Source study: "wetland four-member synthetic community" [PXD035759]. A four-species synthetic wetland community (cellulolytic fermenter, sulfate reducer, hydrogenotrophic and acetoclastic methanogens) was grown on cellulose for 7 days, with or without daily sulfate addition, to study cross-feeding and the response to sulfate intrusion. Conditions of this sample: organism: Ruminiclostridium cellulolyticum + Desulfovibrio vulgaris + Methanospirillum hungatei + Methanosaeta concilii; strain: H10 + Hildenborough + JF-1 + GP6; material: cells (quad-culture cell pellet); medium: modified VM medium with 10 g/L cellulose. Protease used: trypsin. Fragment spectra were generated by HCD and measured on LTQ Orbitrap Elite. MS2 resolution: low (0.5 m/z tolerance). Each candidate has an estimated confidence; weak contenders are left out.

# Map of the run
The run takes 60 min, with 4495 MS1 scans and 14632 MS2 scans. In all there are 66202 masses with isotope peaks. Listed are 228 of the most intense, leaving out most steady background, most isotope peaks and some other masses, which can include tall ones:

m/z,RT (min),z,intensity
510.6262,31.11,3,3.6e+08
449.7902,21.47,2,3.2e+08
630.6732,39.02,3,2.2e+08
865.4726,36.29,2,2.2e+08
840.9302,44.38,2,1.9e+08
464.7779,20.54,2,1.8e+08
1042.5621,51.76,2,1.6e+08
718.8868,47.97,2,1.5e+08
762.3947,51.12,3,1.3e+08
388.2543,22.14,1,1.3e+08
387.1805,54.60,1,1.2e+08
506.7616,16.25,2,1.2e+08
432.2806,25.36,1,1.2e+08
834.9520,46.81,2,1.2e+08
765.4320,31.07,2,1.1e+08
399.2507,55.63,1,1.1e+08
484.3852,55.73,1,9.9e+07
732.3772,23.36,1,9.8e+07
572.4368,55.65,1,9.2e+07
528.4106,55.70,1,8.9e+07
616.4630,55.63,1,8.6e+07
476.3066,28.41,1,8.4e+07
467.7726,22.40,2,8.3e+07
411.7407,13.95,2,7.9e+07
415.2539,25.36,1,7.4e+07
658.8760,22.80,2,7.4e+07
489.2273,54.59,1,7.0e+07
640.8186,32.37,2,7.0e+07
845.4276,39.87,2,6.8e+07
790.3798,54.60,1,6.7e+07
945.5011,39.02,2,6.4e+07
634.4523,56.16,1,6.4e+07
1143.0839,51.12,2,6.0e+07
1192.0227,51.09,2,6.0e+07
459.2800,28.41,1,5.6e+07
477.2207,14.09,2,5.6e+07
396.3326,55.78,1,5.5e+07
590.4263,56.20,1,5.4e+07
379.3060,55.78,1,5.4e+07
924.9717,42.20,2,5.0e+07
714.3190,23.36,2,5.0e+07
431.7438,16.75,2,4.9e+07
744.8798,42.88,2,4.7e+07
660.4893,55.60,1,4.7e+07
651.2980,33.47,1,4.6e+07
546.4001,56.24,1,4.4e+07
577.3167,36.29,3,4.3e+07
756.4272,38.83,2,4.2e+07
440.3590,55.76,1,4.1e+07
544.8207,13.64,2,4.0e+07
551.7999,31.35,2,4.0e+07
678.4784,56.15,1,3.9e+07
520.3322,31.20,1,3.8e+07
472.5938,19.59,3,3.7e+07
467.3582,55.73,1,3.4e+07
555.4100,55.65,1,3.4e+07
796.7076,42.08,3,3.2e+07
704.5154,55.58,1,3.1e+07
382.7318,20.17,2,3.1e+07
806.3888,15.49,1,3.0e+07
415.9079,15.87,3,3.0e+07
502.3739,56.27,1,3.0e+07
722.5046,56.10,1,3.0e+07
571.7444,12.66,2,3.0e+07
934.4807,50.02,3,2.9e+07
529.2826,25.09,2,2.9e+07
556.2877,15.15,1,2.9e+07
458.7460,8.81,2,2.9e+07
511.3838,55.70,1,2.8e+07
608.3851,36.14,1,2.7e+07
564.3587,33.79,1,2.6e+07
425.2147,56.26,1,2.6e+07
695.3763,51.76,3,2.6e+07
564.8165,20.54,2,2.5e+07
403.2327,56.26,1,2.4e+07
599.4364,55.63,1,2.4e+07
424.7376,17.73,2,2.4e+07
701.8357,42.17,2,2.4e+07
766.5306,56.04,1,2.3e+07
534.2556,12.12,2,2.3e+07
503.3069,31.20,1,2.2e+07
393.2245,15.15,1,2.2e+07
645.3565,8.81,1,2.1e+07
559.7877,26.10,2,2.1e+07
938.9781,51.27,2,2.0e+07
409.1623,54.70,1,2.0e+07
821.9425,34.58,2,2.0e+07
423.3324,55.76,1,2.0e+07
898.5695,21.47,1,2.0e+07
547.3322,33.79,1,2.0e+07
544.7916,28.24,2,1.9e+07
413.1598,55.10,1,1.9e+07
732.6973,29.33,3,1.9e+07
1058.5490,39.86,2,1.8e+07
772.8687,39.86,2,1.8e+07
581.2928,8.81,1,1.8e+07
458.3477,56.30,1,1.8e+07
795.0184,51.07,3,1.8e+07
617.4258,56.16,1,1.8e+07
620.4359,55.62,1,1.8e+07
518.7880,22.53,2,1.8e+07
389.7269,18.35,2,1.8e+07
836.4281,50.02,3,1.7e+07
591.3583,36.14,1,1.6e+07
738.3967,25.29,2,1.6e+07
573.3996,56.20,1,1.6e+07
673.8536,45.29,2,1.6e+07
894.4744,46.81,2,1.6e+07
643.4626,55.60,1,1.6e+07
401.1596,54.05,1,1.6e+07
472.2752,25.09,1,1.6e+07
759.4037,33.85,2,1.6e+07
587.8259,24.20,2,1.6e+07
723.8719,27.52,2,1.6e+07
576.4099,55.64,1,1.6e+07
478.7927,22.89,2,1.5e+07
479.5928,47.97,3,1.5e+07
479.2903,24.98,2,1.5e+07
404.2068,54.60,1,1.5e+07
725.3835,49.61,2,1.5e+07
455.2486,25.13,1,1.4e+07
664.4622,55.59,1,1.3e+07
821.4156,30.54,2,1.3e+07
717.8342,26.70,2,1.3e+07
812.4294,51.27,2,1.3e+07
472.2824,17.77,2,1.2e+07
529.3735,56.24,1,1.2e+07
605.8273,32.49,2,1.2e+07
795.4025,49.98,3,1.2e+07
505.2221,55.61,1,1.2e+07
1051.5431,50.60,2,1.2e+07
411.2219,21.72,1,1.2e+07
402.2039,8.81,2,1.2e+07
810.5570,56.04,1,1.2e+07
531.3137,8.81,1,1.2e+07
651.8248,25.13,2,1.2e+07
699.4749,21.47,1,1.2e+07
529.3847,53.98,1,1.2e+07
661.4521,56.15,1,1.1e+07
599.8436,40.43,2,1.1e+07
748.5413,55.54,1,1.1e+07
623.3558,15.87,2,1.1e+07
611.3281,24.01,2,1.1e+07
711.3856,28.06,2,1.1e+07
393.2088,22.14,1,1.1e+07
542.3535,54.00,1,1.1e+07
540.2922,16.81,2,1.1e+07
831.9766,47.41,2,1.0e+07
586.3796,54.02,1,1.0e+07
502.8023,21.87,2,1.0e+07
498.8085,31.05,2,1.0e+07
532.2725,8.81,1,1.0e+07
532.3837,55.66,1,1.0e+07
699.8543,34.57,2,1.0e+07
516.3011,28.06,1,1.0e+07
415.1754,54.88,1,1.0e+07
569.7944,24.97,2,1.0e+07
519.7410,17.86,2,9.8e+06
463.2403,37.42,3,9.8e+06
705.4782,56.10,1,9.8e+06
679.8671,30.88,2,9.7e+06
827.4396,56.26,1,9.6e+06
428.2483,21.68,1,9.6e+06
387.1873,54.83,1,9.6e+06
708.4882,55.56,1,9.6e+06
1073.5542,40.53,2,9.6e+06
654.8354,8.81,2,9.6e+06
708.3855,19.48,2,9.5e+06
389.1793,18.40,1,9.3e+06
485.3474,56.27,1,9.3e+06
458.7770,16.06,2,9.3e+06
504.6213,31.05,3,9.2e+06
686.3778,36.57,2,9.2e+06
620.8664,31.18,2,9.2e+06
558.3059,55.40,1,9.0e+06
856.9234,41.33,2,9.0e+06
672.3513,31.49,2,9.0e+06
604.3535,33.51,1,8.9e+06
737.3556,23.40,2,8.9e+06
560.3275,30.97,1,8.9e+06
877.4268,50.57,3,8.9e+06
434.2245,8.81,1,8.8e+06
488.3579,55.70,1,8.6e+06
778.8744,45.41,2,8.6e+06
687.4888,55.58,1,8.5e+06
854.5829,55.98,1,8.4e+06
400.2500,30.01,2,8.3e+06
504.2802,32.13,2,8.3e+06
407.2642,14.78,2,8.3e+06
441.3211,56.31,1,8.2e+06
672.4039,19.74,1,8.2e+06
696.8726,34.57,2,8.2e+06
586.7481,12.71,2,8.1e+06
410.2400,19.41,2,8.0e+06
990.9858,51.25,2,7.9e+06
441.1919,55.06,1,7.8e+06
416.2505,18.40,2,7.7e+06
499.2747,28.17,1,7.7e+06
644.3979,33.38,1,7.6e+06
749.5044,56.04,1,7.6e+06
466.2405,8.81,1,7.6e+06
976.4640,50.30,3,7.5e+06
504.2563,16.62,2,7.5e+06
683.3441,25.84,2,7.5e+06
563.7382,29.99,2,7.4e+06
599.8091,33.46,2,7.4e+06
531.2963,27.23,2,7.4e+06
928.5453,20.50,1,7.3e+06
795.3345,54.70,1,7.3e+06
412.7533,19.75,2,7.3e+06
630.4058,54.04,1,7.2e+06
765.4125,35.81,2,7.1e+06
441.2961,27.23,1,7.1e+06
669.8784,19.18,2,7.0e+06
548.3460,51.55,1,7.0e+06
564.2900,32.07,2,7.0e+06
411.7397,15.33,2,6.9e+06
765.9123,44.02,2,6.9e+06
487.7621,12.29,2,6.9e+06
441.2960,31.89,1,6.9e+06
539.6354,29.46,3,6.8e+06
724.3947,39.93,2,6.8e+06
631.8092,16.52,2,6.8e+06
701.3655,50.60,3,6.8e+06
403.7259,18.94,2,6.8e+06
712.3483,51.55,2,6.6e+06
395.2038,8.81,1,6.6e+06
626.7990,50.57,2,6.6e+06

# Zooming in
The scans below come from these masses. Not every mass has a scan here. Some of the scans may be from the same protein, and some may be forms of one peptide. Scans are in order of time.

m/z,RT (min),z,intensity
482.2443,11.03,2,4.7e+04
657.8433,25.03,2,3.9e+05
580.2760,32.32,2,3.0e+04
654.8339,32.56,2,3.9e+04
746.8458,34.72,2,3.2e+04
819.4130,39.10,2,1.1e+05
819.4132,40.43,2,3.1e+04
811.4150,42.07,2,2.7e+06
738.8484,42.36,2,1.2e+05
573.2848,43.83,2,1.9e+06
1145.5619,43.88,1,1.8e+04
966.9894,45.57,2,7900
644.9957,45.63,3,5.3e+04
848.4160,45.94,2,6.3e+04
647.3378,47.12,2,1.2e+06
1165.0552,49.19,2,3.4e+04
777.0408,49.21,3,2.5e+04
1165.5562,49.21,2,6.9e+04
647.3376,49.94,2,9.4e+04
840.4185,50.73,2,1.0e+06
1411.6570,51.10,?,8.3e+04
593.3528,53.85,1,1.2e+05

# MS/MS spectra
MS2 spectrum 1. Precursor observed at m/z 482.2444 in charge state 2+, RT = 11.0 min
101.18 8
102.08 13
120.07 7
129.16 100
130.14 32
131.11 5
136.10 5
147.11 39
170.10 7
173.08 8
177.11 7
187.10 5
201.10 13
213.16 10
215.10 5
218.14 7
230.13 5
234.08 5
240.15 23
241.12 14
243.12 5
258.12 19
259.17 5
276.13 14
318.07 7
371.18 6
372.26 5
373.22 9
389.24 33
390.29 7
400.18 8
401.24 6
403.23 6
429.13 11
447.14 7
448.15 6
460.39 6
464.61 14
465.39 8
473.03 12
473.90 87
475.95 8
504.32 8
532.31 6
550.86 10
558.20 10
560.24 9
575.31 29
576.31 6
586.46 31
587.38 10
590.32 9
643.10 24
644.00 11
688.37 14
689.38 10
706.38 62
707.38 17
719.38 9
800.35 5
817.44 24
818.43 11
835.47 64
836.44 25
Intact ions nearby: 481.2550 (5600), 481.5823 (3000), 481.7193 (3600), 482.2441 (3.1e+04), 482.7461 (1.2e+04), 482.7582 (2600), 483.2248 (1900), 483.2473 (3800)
Annotation:
147.11 → y(1)
276.13 → y(2)
504.32 → y(4)
706.38 → y(6)
835.47 → y(7)
258.12 → b(2)
460.39 → b(4)
688.37 → b(6)
817.44 → b(7)
129.16 → y(1)-H2O
240.15 → b(2)-H2O
800.35 → b(7)-NH3
101.18 → a(1)
230.13 → a(2)
389.24 → y(3) or b(3)
575.31 → y(5) or b(5)
707.38 → y(6) iso1
836.44 → y(7) iso1
Top candidate: KEMADLEK (confidence 99%)

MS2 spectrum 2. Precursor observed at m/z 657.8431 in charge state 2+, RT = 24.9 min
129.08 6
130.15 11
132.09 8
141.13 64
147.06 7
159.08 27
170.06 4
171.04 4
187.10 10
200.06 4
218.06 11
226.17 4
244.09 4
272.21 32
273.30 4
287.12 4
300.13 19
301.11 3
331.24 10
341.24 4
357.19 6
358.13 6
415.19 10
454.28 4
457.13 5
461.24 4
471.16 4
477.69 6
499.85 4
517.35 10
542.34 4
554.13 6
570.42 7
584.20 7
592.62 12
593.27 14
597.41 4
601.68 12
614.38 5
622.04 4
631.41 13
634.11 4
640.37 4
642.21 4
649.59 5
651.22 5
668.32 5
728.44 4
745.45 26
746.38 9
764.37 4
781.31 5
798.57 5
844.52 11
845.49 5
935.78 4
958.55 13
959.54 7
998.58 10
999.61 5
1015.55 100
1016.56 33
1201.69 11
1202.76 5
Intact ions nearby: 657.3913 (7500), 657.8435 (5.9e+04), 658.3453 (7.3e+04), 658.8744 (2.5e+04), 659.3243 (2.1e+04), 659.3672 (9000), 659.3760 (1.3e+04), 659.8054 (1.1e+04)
Annotation:
147.06 → y(1)
218.06 → y(2)
331.24 → y(3)
517.35 → y(5)
631.41 → y(6)
745.45 → y(7)
844.52 → y(8)
958.55 → y(9)
1015.55 → y(10)
1201.69 → y(11)
601.68 → y(11)^2+
300.13 → b(2)
357.19 → b(3)
570.42 → b(5)
798.57 → b(7)
129.08 → y(1)-H2O
130.15 → y(1)-NH3
614.38 → y(6)-NH3
728.44 → y(7)-NH3
998.58 → y(10)-NH3
592.62 → y(11)-H2O^2+
454.28 → b(4)-NH3
272.21 → a(2)
542.34 → a(5)
159.08 → imm W
746.38 → y(7) iso1
845.49 → y(8) iso1
959.54 → y(9) iso1
999.61 → y(10)-NH3 iso1
1016.56 → y(10) iso1
1202.76 → y(11) iso1
Top candidate: IWGNVNNGEIAK (confidence 99%)

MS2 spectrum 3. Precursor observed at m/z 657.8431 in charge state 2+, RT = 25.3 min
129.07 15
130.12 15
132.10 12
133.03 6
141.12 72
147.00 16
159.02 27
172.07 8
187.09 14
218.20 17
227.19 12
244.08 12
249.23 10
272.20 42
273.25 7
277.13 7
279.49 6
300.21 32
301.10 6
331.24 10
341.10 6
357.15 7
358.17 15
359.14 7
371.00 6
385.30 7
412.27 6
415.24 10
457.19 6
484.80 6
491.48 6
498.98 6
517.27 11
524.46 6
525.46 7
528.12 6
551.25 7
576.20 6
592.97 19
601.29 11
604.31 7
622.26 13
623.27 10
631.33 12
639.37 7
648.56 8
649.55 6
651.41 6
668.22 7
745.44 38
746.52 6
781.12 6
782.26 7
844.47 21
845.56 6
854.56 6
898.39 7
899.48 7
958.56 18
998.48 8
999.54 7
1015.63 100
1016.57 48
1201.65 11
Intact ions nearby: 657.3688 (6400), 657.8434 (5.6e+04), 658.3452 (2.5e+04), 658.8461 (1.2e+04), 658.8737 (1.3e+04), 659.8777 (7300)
The same precursor as scan 2 and at about the same time. Shared peaks include scan 2's y(5), y(6), y(7), y(8), y(9), y(10), y(11) and y(11)^2+.
Annotation:
147.00 → y(1)
218.20 → y(2)
331.24 → y(3)
517.27 → y(5)
631.33 → y(6)
745.44 → y(7)
844.47 → y(8)
958.56 → y(9)
1015.63 → y(10)
1201.65 → y(11)
601.29 → y(11)^2+
300.21 → b(2)
357.15 → b(3)
129.07 → y(1)-H2O
130.12 → y(1)-NH3
998.48 → y(10)-NH3
272.20 → a(2)
159.02 → imm W
746.52 → y(7) iso1
845.56 → y(8) iso1
999.54 → y(10)-NH3 iso1
1016.57 → y(10) iso1
Top candidate: IWGNVNNGEIAK (confidence 99%)

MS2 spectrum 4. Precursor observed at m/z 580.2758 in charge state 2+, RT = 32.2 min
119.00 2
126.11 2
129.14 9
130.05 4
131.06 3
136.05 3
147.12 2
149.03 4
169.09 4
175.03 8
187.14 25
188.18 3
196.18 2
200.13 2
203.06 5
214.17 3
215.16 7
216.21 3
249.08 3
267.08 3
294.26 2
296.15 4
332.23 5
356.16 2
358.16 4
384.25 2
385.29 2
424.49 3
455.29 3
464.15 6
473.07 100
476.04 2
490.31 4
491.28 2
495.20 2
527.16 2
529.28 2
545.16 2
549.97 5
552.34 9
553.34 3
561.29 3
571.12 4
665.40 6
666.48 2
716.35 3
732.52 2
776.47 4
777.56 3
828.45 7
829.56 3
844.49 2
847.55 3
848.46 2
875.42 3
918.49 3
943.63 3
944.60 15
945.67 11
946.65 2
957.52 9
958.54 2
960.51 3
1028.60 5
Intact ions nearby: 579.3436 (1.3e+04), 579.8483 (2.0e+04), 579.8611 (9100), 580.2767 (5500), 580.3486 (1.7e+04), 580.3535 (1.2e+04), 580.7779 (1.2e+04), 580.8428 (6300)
Annotation:
552.34 → y(4)
665.40 → y(5)
957.52 → y(7)
1028.60 → y(8)
203.06 → b(2)
332.23 → b(3)
495.20 → b(4)
136.05 → imm Y
553.34 → y(4) iso1
666.48 → y(5) iso1
958.54 → y(7) iso1
Top candidate: MAEYIFTER (confidence 90%)

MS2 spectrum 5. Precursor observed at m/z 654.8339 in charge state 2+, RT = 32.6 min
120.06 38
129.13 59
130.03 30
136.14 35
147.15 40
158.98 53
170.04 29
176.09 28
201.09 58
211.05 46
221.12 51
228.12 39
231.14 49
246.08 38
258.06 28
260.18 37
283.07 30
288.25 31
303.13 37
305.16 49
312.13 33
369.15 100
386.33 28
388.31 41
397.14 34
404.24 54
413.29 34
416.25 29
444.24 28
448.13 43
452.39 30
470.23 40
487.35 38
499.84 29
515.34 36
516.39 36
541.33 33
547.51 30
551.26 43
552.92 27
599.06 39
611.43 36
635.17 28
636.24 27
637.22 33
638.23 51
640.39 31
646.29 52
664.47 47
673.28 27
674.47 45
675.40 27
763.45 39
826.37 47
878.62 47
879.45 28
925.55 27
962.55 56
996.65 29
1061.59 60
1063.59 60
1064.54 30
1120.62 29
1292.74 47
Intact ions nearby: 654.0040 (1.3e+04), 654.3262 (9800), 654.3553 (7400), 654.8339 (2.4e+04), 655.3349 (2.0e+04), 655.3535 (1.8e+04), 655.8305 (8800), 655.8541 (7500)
Annotation:
147.15 → y(1)
305.16 → y(3)
404.24 → y(4)
551.26 → y(5)
664.47 → y(6)
763.45 → y(7)
878.62 → y(8)
1063.59 → y(10)
246.08 → b(2)
303.13 → b(3)
1061.59 → b(10)
129.13 → y(1)-H2O
386.33 → y(4)-H2O
228.12 → b(2)-H2O
120.06 → imm F
879.45 → y(8) iso1
1064.54 → y(10) iso1
Top candidate: MNGQDVLFVGTK (confidence 99%)

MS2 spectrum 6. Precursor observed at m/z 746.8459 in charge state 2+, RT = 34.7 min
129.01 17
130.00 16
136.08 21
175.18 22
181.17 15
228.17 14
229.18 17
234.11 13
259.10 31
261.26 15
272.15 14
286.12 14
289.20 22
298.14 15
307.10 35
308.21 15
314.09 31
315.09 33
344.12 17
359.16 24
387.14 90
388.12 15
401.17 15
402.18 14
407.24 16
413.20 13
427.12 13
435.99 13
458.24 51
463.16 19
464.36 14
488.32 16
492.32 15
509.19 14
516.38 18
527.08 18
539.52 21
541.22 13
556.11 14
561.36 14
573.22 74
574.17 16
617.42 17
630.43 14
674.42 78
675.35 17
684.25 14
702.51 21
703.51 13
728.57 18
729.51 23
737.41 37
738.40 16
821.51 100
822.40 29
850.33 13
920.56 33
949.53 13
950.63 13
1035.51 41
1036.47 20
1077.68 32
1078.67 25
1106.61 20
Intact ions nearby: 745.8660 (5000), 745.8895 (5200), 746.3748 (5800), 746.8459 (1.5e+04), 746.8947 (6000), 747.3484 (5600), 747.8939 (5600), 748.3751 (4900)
Annotation:
175.18 → y(1)
289.20 → y(2)
516.38 → y(4)
617.42 → y(5)
674.42 → y(6)
821.51 → y(7)
920.56 → y(8)
1035.51 → y(9)
1106.61 → y(10)
259.10 → b(2)
387.14 → b(3)
458.24 → b(4)
573.22 → b(5)
272.15 → y(2)-NH3
359.16 → a(3)
737.41 → parent-H2O^2+
388.12 → b(3) iso1
574.17 → b(5) iso1
675.35 → y(6) iso1
822.40 → y(7) iso1
1036.47 → y(9) iso1
Top candidate: [Gln->pyro-Glu]-QM[Oxidation]QADVFGTNINR (confidence 99%)

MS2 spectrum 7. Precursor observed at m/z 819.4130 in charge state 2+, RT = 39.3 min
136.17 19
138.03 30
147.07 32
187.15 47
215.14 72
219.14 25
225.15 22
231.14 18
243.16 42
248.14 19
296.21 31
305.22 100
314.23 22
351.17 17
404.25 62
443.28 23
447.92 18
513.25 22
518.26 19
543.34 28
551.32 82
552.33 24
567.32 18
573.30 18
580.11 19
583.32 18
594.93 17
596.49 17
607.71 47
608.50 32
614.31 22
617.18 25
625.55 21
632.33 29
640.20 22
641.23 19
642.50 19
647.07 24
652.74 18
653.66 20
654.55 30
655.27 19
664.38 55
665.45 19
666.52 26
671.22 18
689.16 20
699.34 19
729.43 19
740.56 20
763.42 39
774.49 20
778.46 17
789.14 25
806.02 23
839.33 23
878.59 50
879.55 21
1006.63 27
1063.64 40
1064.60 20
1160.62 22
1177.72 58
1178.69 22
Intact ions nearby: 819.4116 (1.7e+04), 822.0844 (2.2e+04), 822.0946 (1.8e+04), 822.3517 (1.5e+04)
Relative to scan 5, the neutral mass is about 329.16 Da heavier. Shared peaks include scan 5's y(1), y(3), y(4), y(5), y(6), y(7), y(8) and y(10). Shifted by that mass: scan 5's b(3) to 632.33 (b(6) here).
Annotation:
147.07 → y(1)
248.14 → y(2)
305.22 → y(3)
404.25 → y(4)
551.32 → y(5)
664.38 → y(6)
763.42 → y(7)
878.59 → y(8)
1006.63 → y(9)
1063.64 → y(10)
1177.72 → y(11)
243.16 → b(2)
314.23 → b(3)
632.33 → b(6)
231.14 → y(2)-NH3
1160.62 → y(11)-NH3
225.15 → b(2)-H2O
296.21 → b(3)-H2O
443.28 → b(4)-H2O
614.31 → b(6)-H2O
215.14 → a(2)
552.33 → y(5) iso1
665.45 → y(6) iso1
879.55 → y(8) iso1
1064.60 → y(10) iso1
1178.69 → y(11) iso1
Top candidate: EIAM[Oxidation]NGQDVLFVGTK (confidence 99%)

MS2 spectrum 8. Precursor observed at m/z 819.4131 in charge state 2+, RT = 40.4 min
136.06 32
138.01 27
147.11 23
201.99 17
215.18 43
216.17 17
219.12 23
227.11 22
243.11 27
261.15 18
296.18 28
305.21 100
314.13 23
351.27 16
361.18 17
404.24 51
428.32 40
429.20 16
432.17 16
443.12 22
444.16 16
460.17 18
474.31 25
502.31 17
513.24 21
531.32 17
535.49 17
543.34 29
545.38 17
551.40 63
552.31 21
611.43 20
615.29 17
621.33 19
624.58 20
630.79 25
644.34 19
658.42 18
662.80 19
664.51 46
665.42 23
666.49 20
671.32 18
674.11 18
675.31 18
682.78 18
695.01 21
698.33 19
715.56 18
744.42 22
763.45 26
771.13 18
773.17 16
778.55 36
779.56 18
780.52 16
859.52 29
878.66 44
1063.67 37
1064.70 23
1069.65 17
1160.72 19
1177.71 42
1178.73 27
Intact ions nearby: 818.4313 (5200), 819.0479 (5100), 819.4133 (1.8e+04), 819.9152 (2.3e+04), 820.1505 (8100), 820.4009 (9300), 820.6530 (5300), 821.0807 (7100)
The same precursor as scan 7. The peaks in common include that scan's y(3), y(4), y(5), y(6), y(7), y(8), y(10) and y(11).
Annotation:
147.11 → y(1)
305.21 → y(3)
404.24 → y(4)
551.40 → y(5)
664.51 → y(6)
763.45 → y(7)
878.66 → y(8)
1063.67 → y(10)
1177.71 → y(11)
698.33 → y(13)^2+
243.11 → b(2)
314.13 → b(3)
296.18 → b(3)-H2O
443.12 → b(4)-H2O
615.29 → b(6)-NH3
1069.65 → b(10)-H2O
215.18 → a(2)
552.31 → y(5) iso1
665.42 → y(6) iso1
1064.70 → y(10) iso1
1178.73 → y(11) iso1
Top candidate: EIAM[Oxidation]NGQDVLFVGTK (confidence 99%)

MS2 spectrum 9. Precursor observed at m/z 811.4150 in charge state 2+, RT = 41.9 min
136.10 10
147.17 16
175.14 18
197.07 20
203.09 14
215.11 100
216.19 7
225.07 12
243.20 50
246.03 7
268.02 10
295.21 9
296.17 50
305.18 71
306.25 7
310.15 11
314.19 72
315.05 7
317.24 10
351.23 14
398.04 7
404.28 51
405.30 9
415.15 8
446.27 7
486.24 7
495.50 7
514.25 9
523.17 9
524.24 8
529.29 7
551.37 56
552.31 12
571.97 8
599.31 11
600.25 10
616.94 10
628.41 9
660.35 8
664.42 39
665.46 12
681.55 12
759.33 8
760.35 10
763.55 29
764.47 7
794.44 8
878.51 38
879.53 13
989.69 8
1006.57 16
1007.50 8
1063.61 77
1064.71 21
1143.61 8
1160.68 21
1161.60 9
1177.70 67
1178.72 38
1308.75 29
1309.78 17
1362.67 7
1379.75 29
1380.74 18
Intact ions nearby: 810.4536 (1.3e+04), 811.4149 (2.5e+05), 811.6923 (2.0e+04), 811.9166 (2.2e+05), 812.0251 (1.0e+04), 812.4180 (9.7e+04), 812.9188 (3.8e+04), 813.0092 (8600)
Relative to scan 7, the neutral mass is about 16.00 Da lighter. Shared peaks include that scan's y(4), y(5), y(6), y(7), y(8), y(9), y(10) and y(11).
Annotation:
147.17 → y(1)
305.18 → y(3)
404.28 → y(4)
551.37 → y(5)
664.42 → y(6)
763.55 → y(7)
878.51 → y(8)
1006.57 → y(9)
1063.61 → y(10)
1177.70 → y(11)
1308.75 → y(12)
1379.75 → y(13)
243.20 → b(2)
314.19 → b(3)
989.69 → y(9)-NH3
1160.68 → y(11)-NH3
1362.67 → y(13)-NH3
681.55 → y(13)-H2O^2+
225.07 → b(2)-H2O
296.17 → b(3)-H2O
599.31 → b(6)-NH3
215.11 → a(2)
405.30 → y(4) iso1
552.31 → y(5) iso1
665.46 → y(6) iso1
764.47 → y(7) iso1
879.53 → y(8) iso1
1007.50 → y(9) iso1
1064.71 → y(10) iso1
1161.60 → y(11)-NH3 iso1
1178.72 → y(11) iso1
1309.78 → y(12) iso1
1380.74 → y(13) iso1
Top candidate: EIAMNGQDVLFVGTK (confidence 99%)

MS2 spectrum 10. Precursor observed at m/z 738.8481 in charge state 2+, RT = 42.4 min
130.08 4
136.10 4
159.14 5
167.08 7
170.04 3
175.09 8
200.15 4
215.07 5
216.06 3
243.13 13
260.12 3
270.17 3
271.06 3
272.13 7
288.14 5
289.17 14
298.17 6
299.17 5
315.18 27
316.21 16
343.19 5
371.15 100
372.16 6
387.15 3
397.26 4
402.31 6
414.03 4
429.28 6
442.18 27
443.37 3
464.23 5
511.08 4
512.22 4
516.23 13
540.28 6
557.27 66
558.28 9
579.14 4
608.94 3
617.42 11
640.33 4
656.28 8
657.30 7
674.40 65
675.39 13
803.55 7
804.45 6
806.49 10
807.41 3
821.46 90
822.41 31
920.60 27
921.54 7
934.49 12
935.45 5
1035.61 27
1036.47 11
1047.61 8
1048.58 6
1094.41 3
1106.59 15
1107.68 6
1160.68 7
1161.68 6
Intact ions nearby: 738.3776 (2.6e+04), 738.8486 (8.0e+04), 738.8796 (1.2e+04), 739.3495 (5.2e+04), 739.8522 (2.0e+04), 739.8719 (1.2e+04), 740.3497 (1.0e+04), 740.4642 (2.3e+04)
Relative to scan 6, the neutral mass is about 16.00 Da lighter. Shared peaks include scan 6's y(2), y(4), y(5), y(6), y(7), y(8), y(9) and y(10). Moved by the same mass: that scan's b(2) to 243.13, b(3) to 371.15, b(4) to 442.18, b(5) to 557.27.
Annotation:
175.09 → y(1)
289.17 → y(2)
402.31 → y(3)
516.23 → y(4)
617.42 → y(5)
674.40 → y(6)
821.46 → y(7)
920.60 → y(8)
1035.61 → y(9)
1106.59 → y(10)
243.13 → b(2)
371.15 → b(3)
442.18 → b(4)
557.27 → b(5)
656.28 → b(6)
272.13 → y(2)-NH3
540.28 → b(5)-NH3
215.07 → a(2)
343.19 → a(3)
372.16 → b(3) iso1
443.37 → b(4) iso1
558.28 → b(5) iso1
675.39 → y(6) iso1
822.41 → y(7) iso1
921.54 → y(8) iso1
1036.47 → y(9) iso1
1107.68 → y(10) iso1
Top candidate: [Gln->pyro-Glu]-QMQADVFGTNINR (confidence 99%)

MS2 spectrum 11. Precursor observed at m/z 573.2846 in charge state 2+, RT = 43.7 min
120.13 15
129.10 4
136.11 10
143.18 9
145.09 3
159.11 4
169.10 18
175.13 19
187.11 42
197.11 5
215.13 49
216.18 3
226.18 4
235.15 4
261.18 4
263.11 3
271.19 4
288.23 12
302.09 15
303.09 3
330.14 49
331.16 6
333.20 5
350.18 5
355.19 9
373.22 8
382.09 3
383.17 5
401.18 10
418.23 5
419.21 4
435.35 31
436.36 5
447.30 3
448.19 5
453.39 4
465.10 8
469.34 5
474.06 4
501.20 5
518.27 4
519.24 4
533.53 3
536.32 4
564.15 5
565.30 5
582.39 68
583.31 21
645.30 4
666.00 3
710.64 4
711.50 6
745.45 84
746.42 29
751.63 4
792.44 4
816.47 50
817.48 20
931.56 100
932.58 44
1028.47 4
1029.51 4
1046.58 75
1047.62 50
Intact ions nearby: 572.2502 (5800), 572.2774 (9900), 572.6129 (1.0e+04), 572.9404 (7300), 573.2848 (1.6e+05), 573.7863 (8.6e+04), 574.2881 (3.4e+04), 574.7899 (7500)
Annotation:
175.13 → y(1)
288.23 → y(2)
435.35 → y(3)
582.39 → y(4)
745.45 → y(5)
816.47 → y(6)
931.56 → y(7)
1046.58 → y(8)
215.13 → b(2)
330.14 → b(3)
401.18 → b(4)
271.19 → y(2)-NH3
418.23 → y(3)-NH3
565.30 → y(4)-NH3
1028.47 → y(8)-H2O
197.11 → b(2)-H2O
383.17 → b(4)-H2O
187.11 → a(2)
302.09 → a(3)
373.22 → y(5)^2+ or a(4)
120.13 → imm F
136.11 → imm Y
436.36 → y(3) iso1
583.31 → y(4) iso1
746.42 → y(5) iso1
817.48 → y(6) iso1
932.58 → y(7) iso1
1047.62 → y(8) iso1
Top candidate: VDDAYFFIR (confidence 99%)

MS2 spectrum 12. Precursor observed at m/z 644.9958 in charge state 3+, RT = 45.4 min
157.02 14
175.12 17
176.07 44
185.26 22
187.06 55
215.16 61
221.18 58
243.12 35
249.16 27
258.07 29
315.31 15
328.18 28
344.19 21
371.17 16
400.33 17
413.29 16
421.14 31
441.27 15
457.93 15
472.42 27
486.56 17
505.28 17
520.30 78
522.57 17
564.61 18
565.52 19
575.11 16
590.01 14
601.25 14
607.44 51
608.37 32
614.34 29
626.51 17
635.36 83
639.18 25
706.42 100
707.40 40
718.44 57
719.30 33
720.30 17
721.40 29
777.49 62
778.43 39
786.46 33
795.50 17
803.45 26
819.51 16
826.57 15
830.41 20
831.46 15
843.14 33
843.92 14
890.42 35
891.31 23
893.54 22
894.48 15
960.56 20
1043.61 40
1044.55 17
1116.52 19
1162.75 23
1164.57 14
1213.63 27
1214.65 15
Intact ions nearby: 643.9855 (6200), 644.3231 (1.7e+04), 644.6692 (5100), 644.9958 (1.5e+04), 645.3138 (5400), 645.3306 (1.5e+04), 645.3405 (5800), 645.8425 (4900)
Annotation:
175.12 → y(1)
421.14 → y(3)
520.30 → y(4)
635.36 → y(5)
706.42 → y(6)
777.49 → y(7)
890.42 → y(8)
1116.52 → y(10)
1213.63 → y(11)
607.44 → y(11)^2+
786.46 → y(14)^2+
843.14 → y(15)^2+
893.54 → y(16)^2+
249.16 → b(2)
457.93 → b(8)^2+
1043.61 → b(9)
522.57 → b(9)^2+
614.34 → b(11)^2+
344.19 → b(3)-H2O
221.18 → a(2)
639.18 → parent-H2O^3+
778.43 → y(7) iso1
891.31 → y(8) iso1
1044.55 → b(9) iso1
1214.65 → y(11) iso1
Top candidate: FTLEKTPPELAADVMDR (confidence 99%)

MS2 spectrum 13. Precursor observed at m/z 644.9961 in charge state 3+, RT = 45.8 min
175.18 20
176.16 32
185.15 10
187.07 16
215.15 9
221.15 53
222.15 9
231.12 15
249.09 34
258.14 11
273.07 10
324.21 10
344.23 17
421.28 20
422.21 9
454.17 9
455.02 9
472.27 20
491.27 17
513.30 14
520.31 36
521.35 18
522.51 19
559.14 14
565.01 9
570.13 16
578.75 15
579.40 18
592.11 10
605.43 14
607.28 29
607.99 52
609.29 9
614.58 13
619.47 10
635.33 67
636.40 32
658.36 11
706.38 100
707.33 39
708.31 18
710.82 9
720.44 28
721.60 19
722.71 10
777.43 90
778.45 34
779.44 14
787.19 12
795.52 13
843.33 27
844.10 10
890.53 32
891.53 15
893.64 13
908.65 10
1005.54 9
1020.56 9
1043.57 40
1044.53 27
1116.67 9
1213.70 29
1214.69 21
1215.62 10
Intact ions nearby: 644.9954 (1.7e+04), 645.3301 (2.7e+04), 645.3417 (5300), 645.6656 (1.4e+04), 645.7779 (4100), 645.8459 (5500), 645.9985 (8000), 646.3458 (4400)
Same precursor as scan 12 and at about the same time. Recurring here: scan 12's y(6), y(7), y(8), y(10), y(11), y(11)^2+, y(15)^2+ and y(16)^2+.
Annotation:
175.18 → y(1)
421.28 → y(3)
520.31 → y(4)
635.33 → y(5)
706.38 → y(6)
777.43 → y(7)
890.53 → y(8)
1116.67 → y(10)
559.14 → y(10)^2+
1213.70 → y(11)
607.28 → y(11)^2+
843.33 → y(15)^2+
893.64 → y(16)^2+
249.09 → b(2)
491.27 → b(4)
619.47 → b(5)
720.44 → b(6)
1043.57 → b(9)
522.51 → b(9)^2+
578.75 → b(10)^2+
614.58 → b(11)^2+
231.12 → b(2)-H2O
344.23 → b(3)-H2O
513.30 → b(9)-H2O^2+
605.43 → b(11)-H2O^2+
221.15 → a(2)
636.40 → y(5) iso1
707.33 → y(6) iso1
778.45 → y(7) iso1
891.53 → y(8) iso1
1044.53 → b(9) iso1
1214.69 → y(11) iso1
Top candidate: FTLEKTPPELAADVMDR (confidence 99%)

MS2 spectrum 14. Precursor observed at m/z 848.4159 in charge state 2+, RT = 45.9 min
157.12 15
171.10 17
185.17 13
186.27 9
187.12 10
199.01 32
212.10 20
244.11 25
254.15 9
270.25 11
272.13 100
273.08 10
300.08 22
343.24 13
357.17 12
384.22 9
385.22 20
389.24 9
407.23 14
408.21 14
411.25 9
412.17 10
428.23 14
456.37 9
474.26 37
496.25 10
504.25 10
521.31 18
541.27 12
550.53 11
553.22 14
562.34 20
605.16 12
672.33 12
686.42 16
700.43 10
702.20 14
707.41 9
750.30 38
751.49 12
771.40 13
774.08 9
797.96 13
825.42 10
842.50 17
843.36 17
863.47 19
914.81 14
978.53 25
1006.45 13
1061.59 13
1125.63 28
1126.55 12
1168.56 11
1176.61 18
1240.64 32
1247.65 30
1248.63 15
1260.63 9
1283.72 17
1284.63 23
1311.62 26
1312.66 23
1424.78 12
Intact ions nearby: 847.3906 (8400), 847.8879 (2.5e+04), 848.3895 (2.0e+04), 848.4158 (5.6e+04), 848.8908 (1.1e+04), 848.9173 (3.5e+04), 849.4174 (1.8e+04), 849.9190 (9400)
Annotation:
407.23 → y(3)
521.31 → y(4)
750.30 → y(6)
863.47 → y(7)
978.53 → y(8)
1125.63 → y(9)
1240.64 → y(10)
1311.62 → y(11)
1424.78 → y(12)
272.13 → b(3)
385.22 → b(4)
456.37 → b(5)
389.24 → y(3)-H2O
504.25 → y(4)-NH3
254.15 → b(3)-H2O
553.22 → b(6)-H2O
700.43 → b(7)-H2O
244.11 → a(3)
357.17 → a(4)
428.23 → a(5)
751.49 → y(6) iso1
1126.55 → y(9) iso1
1312.66 → y(11) iso1
Top candidate: DGVIADFDITQNM[Oxidation]IK (confidence 99%)

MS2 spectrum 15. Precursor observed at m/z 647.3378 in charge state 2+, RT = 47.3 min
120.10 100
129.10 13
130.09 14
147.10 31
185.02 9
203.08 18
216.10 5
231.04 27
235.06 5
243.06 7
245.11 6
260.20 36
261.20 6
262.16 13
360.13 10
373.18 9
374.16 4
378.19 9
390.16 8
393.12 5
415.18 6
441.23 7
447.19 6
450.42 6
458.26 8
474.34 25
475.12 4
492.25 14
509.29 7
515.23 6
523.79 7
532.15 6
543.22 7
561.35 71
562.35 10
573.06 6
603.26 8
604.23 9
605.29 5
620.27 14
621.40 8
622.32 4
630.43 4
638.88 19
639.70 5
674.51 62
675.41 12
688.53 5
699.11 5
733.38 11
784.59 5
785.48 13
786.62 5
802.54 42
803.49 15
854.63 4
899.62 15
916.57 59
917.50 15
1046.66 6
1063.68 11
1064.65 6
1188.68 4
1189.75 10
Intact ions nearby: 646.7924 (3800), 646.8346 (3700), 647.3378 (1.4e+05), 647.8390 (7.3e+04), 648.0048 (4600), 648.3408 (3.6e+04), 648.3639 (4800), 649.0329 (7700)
Annotation:
147.10 → y(1)
260.20 → y(2)
373.18 → y(3)
474.34 → y(4)
561.35 → y(5)
674.51 → y(6)
802.54 → y(7)
916.57 → y(8)
1063.68 → y(9)
231.04 → b(2)
378.19 → b(3)
492.25 → b(4)
620.27 → b(5)
733.38 → b(6)
129.10 → y(1)-H2O
130.09 → y(1)-NH3
784.59 → y(7)-H2O
785.48 → y(7)-NH3
899.62 → y(8)-NH3
1046.66 → y(9)-NH3
360.13 → b(3)-H2O
603.26 → b(5)-NH3
203.08 → a(2)
120.10 → imm F
562.35 → y(5) iso1
675.41 → y(6) iso1
786.62 → y(7)-NH3 iso1
803.49 → y(7) iso1
917.50 → y(8) iso1
1064.65 → y(9) iso1
Top candidate: DDFNQLSTILK (confidence 99%)

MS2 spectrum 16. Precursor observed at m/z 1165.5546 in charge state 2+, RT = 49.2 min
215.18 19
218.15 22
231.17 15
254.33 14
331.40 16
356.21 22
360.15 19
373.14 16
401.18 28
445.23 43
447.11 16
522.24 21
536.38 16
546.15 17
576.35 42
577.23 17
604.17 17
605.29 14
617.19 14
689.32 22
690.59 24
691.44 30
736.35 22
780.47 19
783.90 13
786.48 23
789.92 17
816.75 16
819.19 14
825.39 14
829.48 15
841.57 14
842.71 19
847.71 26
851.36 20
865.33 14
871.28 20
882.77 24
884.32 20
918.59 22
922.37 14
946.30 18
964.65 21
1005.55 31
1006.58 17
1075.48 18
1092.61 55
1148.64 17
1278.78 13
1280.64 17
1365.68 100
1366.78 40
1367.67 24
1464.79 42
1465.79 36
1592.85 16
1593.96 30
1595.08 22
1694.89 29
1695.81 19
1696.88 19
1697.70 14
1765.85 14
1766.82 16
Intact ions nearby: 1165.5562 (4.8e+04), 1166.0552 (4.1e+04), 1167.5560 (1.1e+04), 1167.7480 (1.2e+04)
Annotation:
218.15 → y(2)
331.40 → y(3)
445.23 → y(4)
576.35 → y(5)
689.32 → y(6)
1005.55 → y(9)
1092.61 → y(10)
1278.78 → y(12)
1365.68 → y(13)
1464.79 → y(14)
1593.96 → y(15)
1694.89 → y(16)
1765.85 → y(17)
215.18 → b(2)
401.18 → b(4)
736.35 → b(7)
865.33 → b(8)
1075.48 → y(10)-NH3
373.14 → a(4)
536.38 → a(5)
577.23 → y(5) iso1
1006.58 → y(9) iso1
1366.78 → y(13) iso1
1465.79 → y(14) iso1
1595.08 → y(15) iso1
1695.81 → y(16) iso1
1766.82 → y(17) iso1
Top candidate: LTGEYATEVSDASGMQLMNIAK isolated at M+1 (confidence 99%)

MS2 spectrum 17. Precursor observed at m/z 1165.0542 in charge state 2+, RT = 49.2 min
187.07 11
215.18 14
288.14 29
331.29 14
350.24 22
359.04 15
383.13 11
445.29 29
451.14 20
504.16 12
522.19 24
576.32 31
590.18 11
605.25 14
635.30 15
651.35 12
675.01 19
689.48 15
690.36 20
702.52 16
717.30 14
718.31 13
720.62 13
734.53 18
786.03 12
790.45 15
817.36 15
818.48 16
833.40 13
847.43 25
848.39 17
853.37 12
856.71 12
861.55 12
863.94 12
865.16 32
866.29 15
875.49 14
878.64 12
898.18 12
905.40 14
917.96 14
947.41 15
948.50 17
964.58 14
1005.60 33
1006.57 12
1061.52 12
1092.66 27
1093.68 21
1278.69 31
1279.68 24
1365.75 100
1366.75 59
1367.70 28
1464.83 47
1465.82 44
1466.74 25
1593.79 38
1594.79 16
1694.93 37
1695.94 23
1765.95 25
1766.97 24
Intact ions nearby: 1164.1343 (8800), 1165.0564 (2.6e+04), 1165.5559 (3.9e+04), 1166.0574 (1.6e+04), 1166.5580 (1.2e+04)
Annotation:
331.29 → y(3)
445.29 → y(4)
576.32 → y(5)
689.48 → y(6)
948.50 → y(8)
1005.60 → y(9)
1092.66 → y(10)
1278.69 → y(12)
1365.75 → y(13)
1464.83 → y(14)
1593.79 → y(15)
1694.93 → y(16)
1765.95 → y(17)
215.18 → b(2)
635.30 → b(6)
964.58 → b(9)
847.43 → b(8)-H2O
187.07 → a(2)
848.39 → b(8)-H2O iso1
1006.57 → y(9) iso1
1093.68 → y(10) iso1
1279.68 → y(12) iso1
1366.75 → y(13) iso1
1465.82 → y(14) iso1
1594.79 → y(15) iso1
1695.94 → y(16) iso1
1766.97 → y(17) iso1
Top candidate: LTGEYATEVSDASGMQLMNIAK (confidence 99%)

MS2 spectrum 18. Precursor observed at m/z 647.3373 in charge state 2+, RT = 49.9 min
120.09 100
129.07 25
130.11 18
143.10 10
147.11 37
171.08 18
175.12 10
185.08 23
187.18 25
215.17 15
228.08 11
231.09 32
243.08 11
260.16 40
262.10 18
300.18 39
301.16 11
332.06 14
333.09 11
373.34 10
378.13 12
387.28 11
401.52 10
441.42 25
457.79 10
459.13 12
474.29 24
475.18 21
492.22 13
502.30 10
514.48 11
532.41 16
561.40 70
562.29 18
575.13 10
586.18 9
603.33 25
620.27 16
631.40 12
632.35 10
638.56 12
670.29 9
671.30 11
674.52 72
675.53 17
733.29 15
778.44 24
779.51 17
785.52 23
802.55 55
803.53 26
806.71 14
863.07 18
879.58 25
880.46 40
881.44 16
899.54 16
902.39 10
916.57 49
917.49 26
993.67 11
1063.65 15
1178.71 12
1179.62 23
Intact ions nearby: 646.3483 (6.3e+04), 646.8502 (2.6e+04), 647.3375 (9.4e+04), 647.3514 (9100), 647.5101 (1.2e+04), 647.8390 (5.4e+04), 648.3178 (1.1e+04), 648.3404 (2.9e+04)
The same precursor as scan 15, but 3 min later. Shared peaks include that scan's y(2), y(3), y(4), y(5), y(6), y(7), y(8) and y(9).
Annotation:
147.11 → y(1)
260.16 → y(2)
373.34 → y(3)
474.29 → y(4)
561.40 → y(5)
674.52 → y(6)
802.55 → y(7)
916.57 → y(8)
1063.65 → y(9)
532.41 → y(9)^2+
1178.71 → y(10)
231.09 → b(2)
378.13 → b(3)
492.22 → b(4)
620.27 → b(5)
733.29 → b(6)
129.07 → y(1)-H2O
785.52 → y(7)-NH3
899.54 → y(8)-NH3
603.33 → b(5)-NH3
638.56 → parent-H2O^2+
120.09 → imm F
562.29 → y(5) iso1
675.53 → y(6) iso1
803.53 → y(7) iso1
917.49 → y(8) iso1
Top candidate: DDFNQLSTILK (confidence 99%)

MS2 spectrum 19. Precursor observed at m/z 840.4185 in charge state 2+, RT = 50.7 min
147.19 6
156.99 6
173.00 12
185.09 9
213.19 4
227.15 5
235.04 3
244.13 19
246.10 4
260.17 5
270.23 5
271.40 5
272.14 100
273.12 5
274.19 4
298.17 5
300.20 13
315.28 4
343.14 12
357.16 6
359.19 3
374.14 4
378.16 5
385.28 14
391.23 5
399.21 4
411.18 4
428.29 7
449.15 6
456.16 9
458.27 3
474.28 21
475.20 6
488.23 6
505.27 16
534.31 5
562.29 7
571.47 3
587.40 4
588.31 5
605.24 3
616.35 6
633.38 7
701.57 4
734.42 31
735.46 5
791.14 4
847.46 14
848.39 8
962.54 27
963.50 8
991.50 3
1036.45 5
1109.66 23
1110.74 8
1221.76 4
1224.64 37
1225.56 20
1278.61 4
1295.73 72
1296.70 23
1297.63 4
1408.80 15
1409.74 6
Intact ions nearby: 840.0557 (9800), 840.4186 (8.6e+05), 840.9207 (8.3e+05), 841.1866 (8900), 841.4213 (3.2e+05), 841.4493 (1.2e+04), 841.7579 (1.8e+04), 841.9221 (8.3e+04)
Relative to scan 14, the neutral mass is about 15.99 Da lighter. Shared peaks include that scan's b(3), b(4) and b(5). Moved by the same mass: that scan's y(3) to 391.23, y(4) to 505.27, y(6) to 734.42, y(7) to 847.46, y(8) to 962.54.
Annotation:
147.19 → y(1)
260.17 → y(2)
391.23 → y(3)
505.27 → y(4)
633.38 → y(5)
734.42 → y(6)
847.46 → y(7)
962.54 → y(8)
1109.66 → y(9)
1224.64 → y(10)
1295.73 → y(11)
1408.80 → y(12)
173.00 → b(2)
272.14 → b(3)
385.28 → b(4)
456.16 → b(5)
488.23 → y(4)-NH3
616.35 → y(5)-NH3
1278.61 → y(11)-NH3
244.13 → a(3)
357.16 → a(4)
428.29 → a(5)
735.46 → y(6) iso1
848.39 → y(7) iso1
963.50 → y(8) iso1
1110.74 → y(9) iso1
1225.56 → y(10) iso1
1296.70 → y(11) iso1
1409.74 → y(12) iso1
Top candidate: DGVIADFDITQNMIK (confidence 99%)

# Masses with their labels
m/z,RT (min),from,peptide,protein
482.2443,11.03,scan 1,KEMADLEK,rpsB
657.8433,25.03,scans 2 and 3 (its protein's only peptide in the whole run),IWGNVNNGEIAK,Aspartate-semialdehyde dehydrogenase (B8I6S7) (rests on one peptide)
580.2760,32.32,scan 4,MAEYIFTER,rpsB
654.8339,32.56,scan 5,MNGQDVLFVGTK,rpsB
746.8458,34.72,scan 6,[Gln->pyro-Glu]-QM[Oxidation]QADVFGTNINR,xylB
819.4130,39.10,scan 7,EIAM[Oxidation]NGQDVLFVGTK,rpsB
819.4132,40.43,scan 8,EIAM[Oxidation]NGQDVLFVGTK,rpsB
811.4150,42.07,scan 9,EIAMNGQDVLFVGTK,rpsB
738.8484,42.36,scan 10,[Gln->pyro-Glu]-QMQADVFGTNINR,xylB
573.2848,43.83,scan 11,VDDAYFFIR,rpsB
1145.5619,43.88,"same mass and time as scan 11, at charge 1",VDDAYFFIR,rpsB
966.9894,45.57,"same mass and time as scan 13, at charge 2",FTLEKTPPELAADVMDR,mreB
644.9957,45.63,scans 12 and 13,FTLEKTPPELAADVMDR,mreB
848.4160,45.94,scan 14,DGVIADFDITQNM[Oxidation]IK,mreB
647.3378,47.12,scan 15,DDFNQLSTILK,xylB
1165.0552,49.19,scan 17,LTGEYATEVSDASGMQLMNIAK,xylB
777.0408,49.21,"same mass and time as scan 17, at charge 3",LTGEYATEVSDASGMQLMNIAK,xylB
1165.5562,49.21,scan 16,LTGEYATEVSDASGMQLMNIAK isolated at M+1,xylB
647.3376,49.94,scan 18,DDFNQLSTILK,xylB
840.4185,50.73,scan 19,DGVIADFDITQNMIK,mreB
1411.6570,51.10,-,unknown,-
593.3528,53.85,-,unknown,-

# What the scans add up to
- Scans 1, 4, 5, 7, 8, 9 and 11: 5 peptides of Small ribosomal subunit protein uS2 (rpsB, B8I6D2). These scans cover residues 27-35, 50-73 and 139-146 of its 252 residues.
- Scans 6, 10, 15, 16, 17 and 18: 3 peptides of Xylulose kinase (xylB, B8I1T4). These scans cover residues 166-187, 422-434 and 499-509 of its 509 residues.
- Scans 12, 13, 14 and 19: 2 peptides of Cell shape-determining protein MreB (mreB, B8I6P9). These scans cover residues 69-83 and 263-279 of its 340 residues.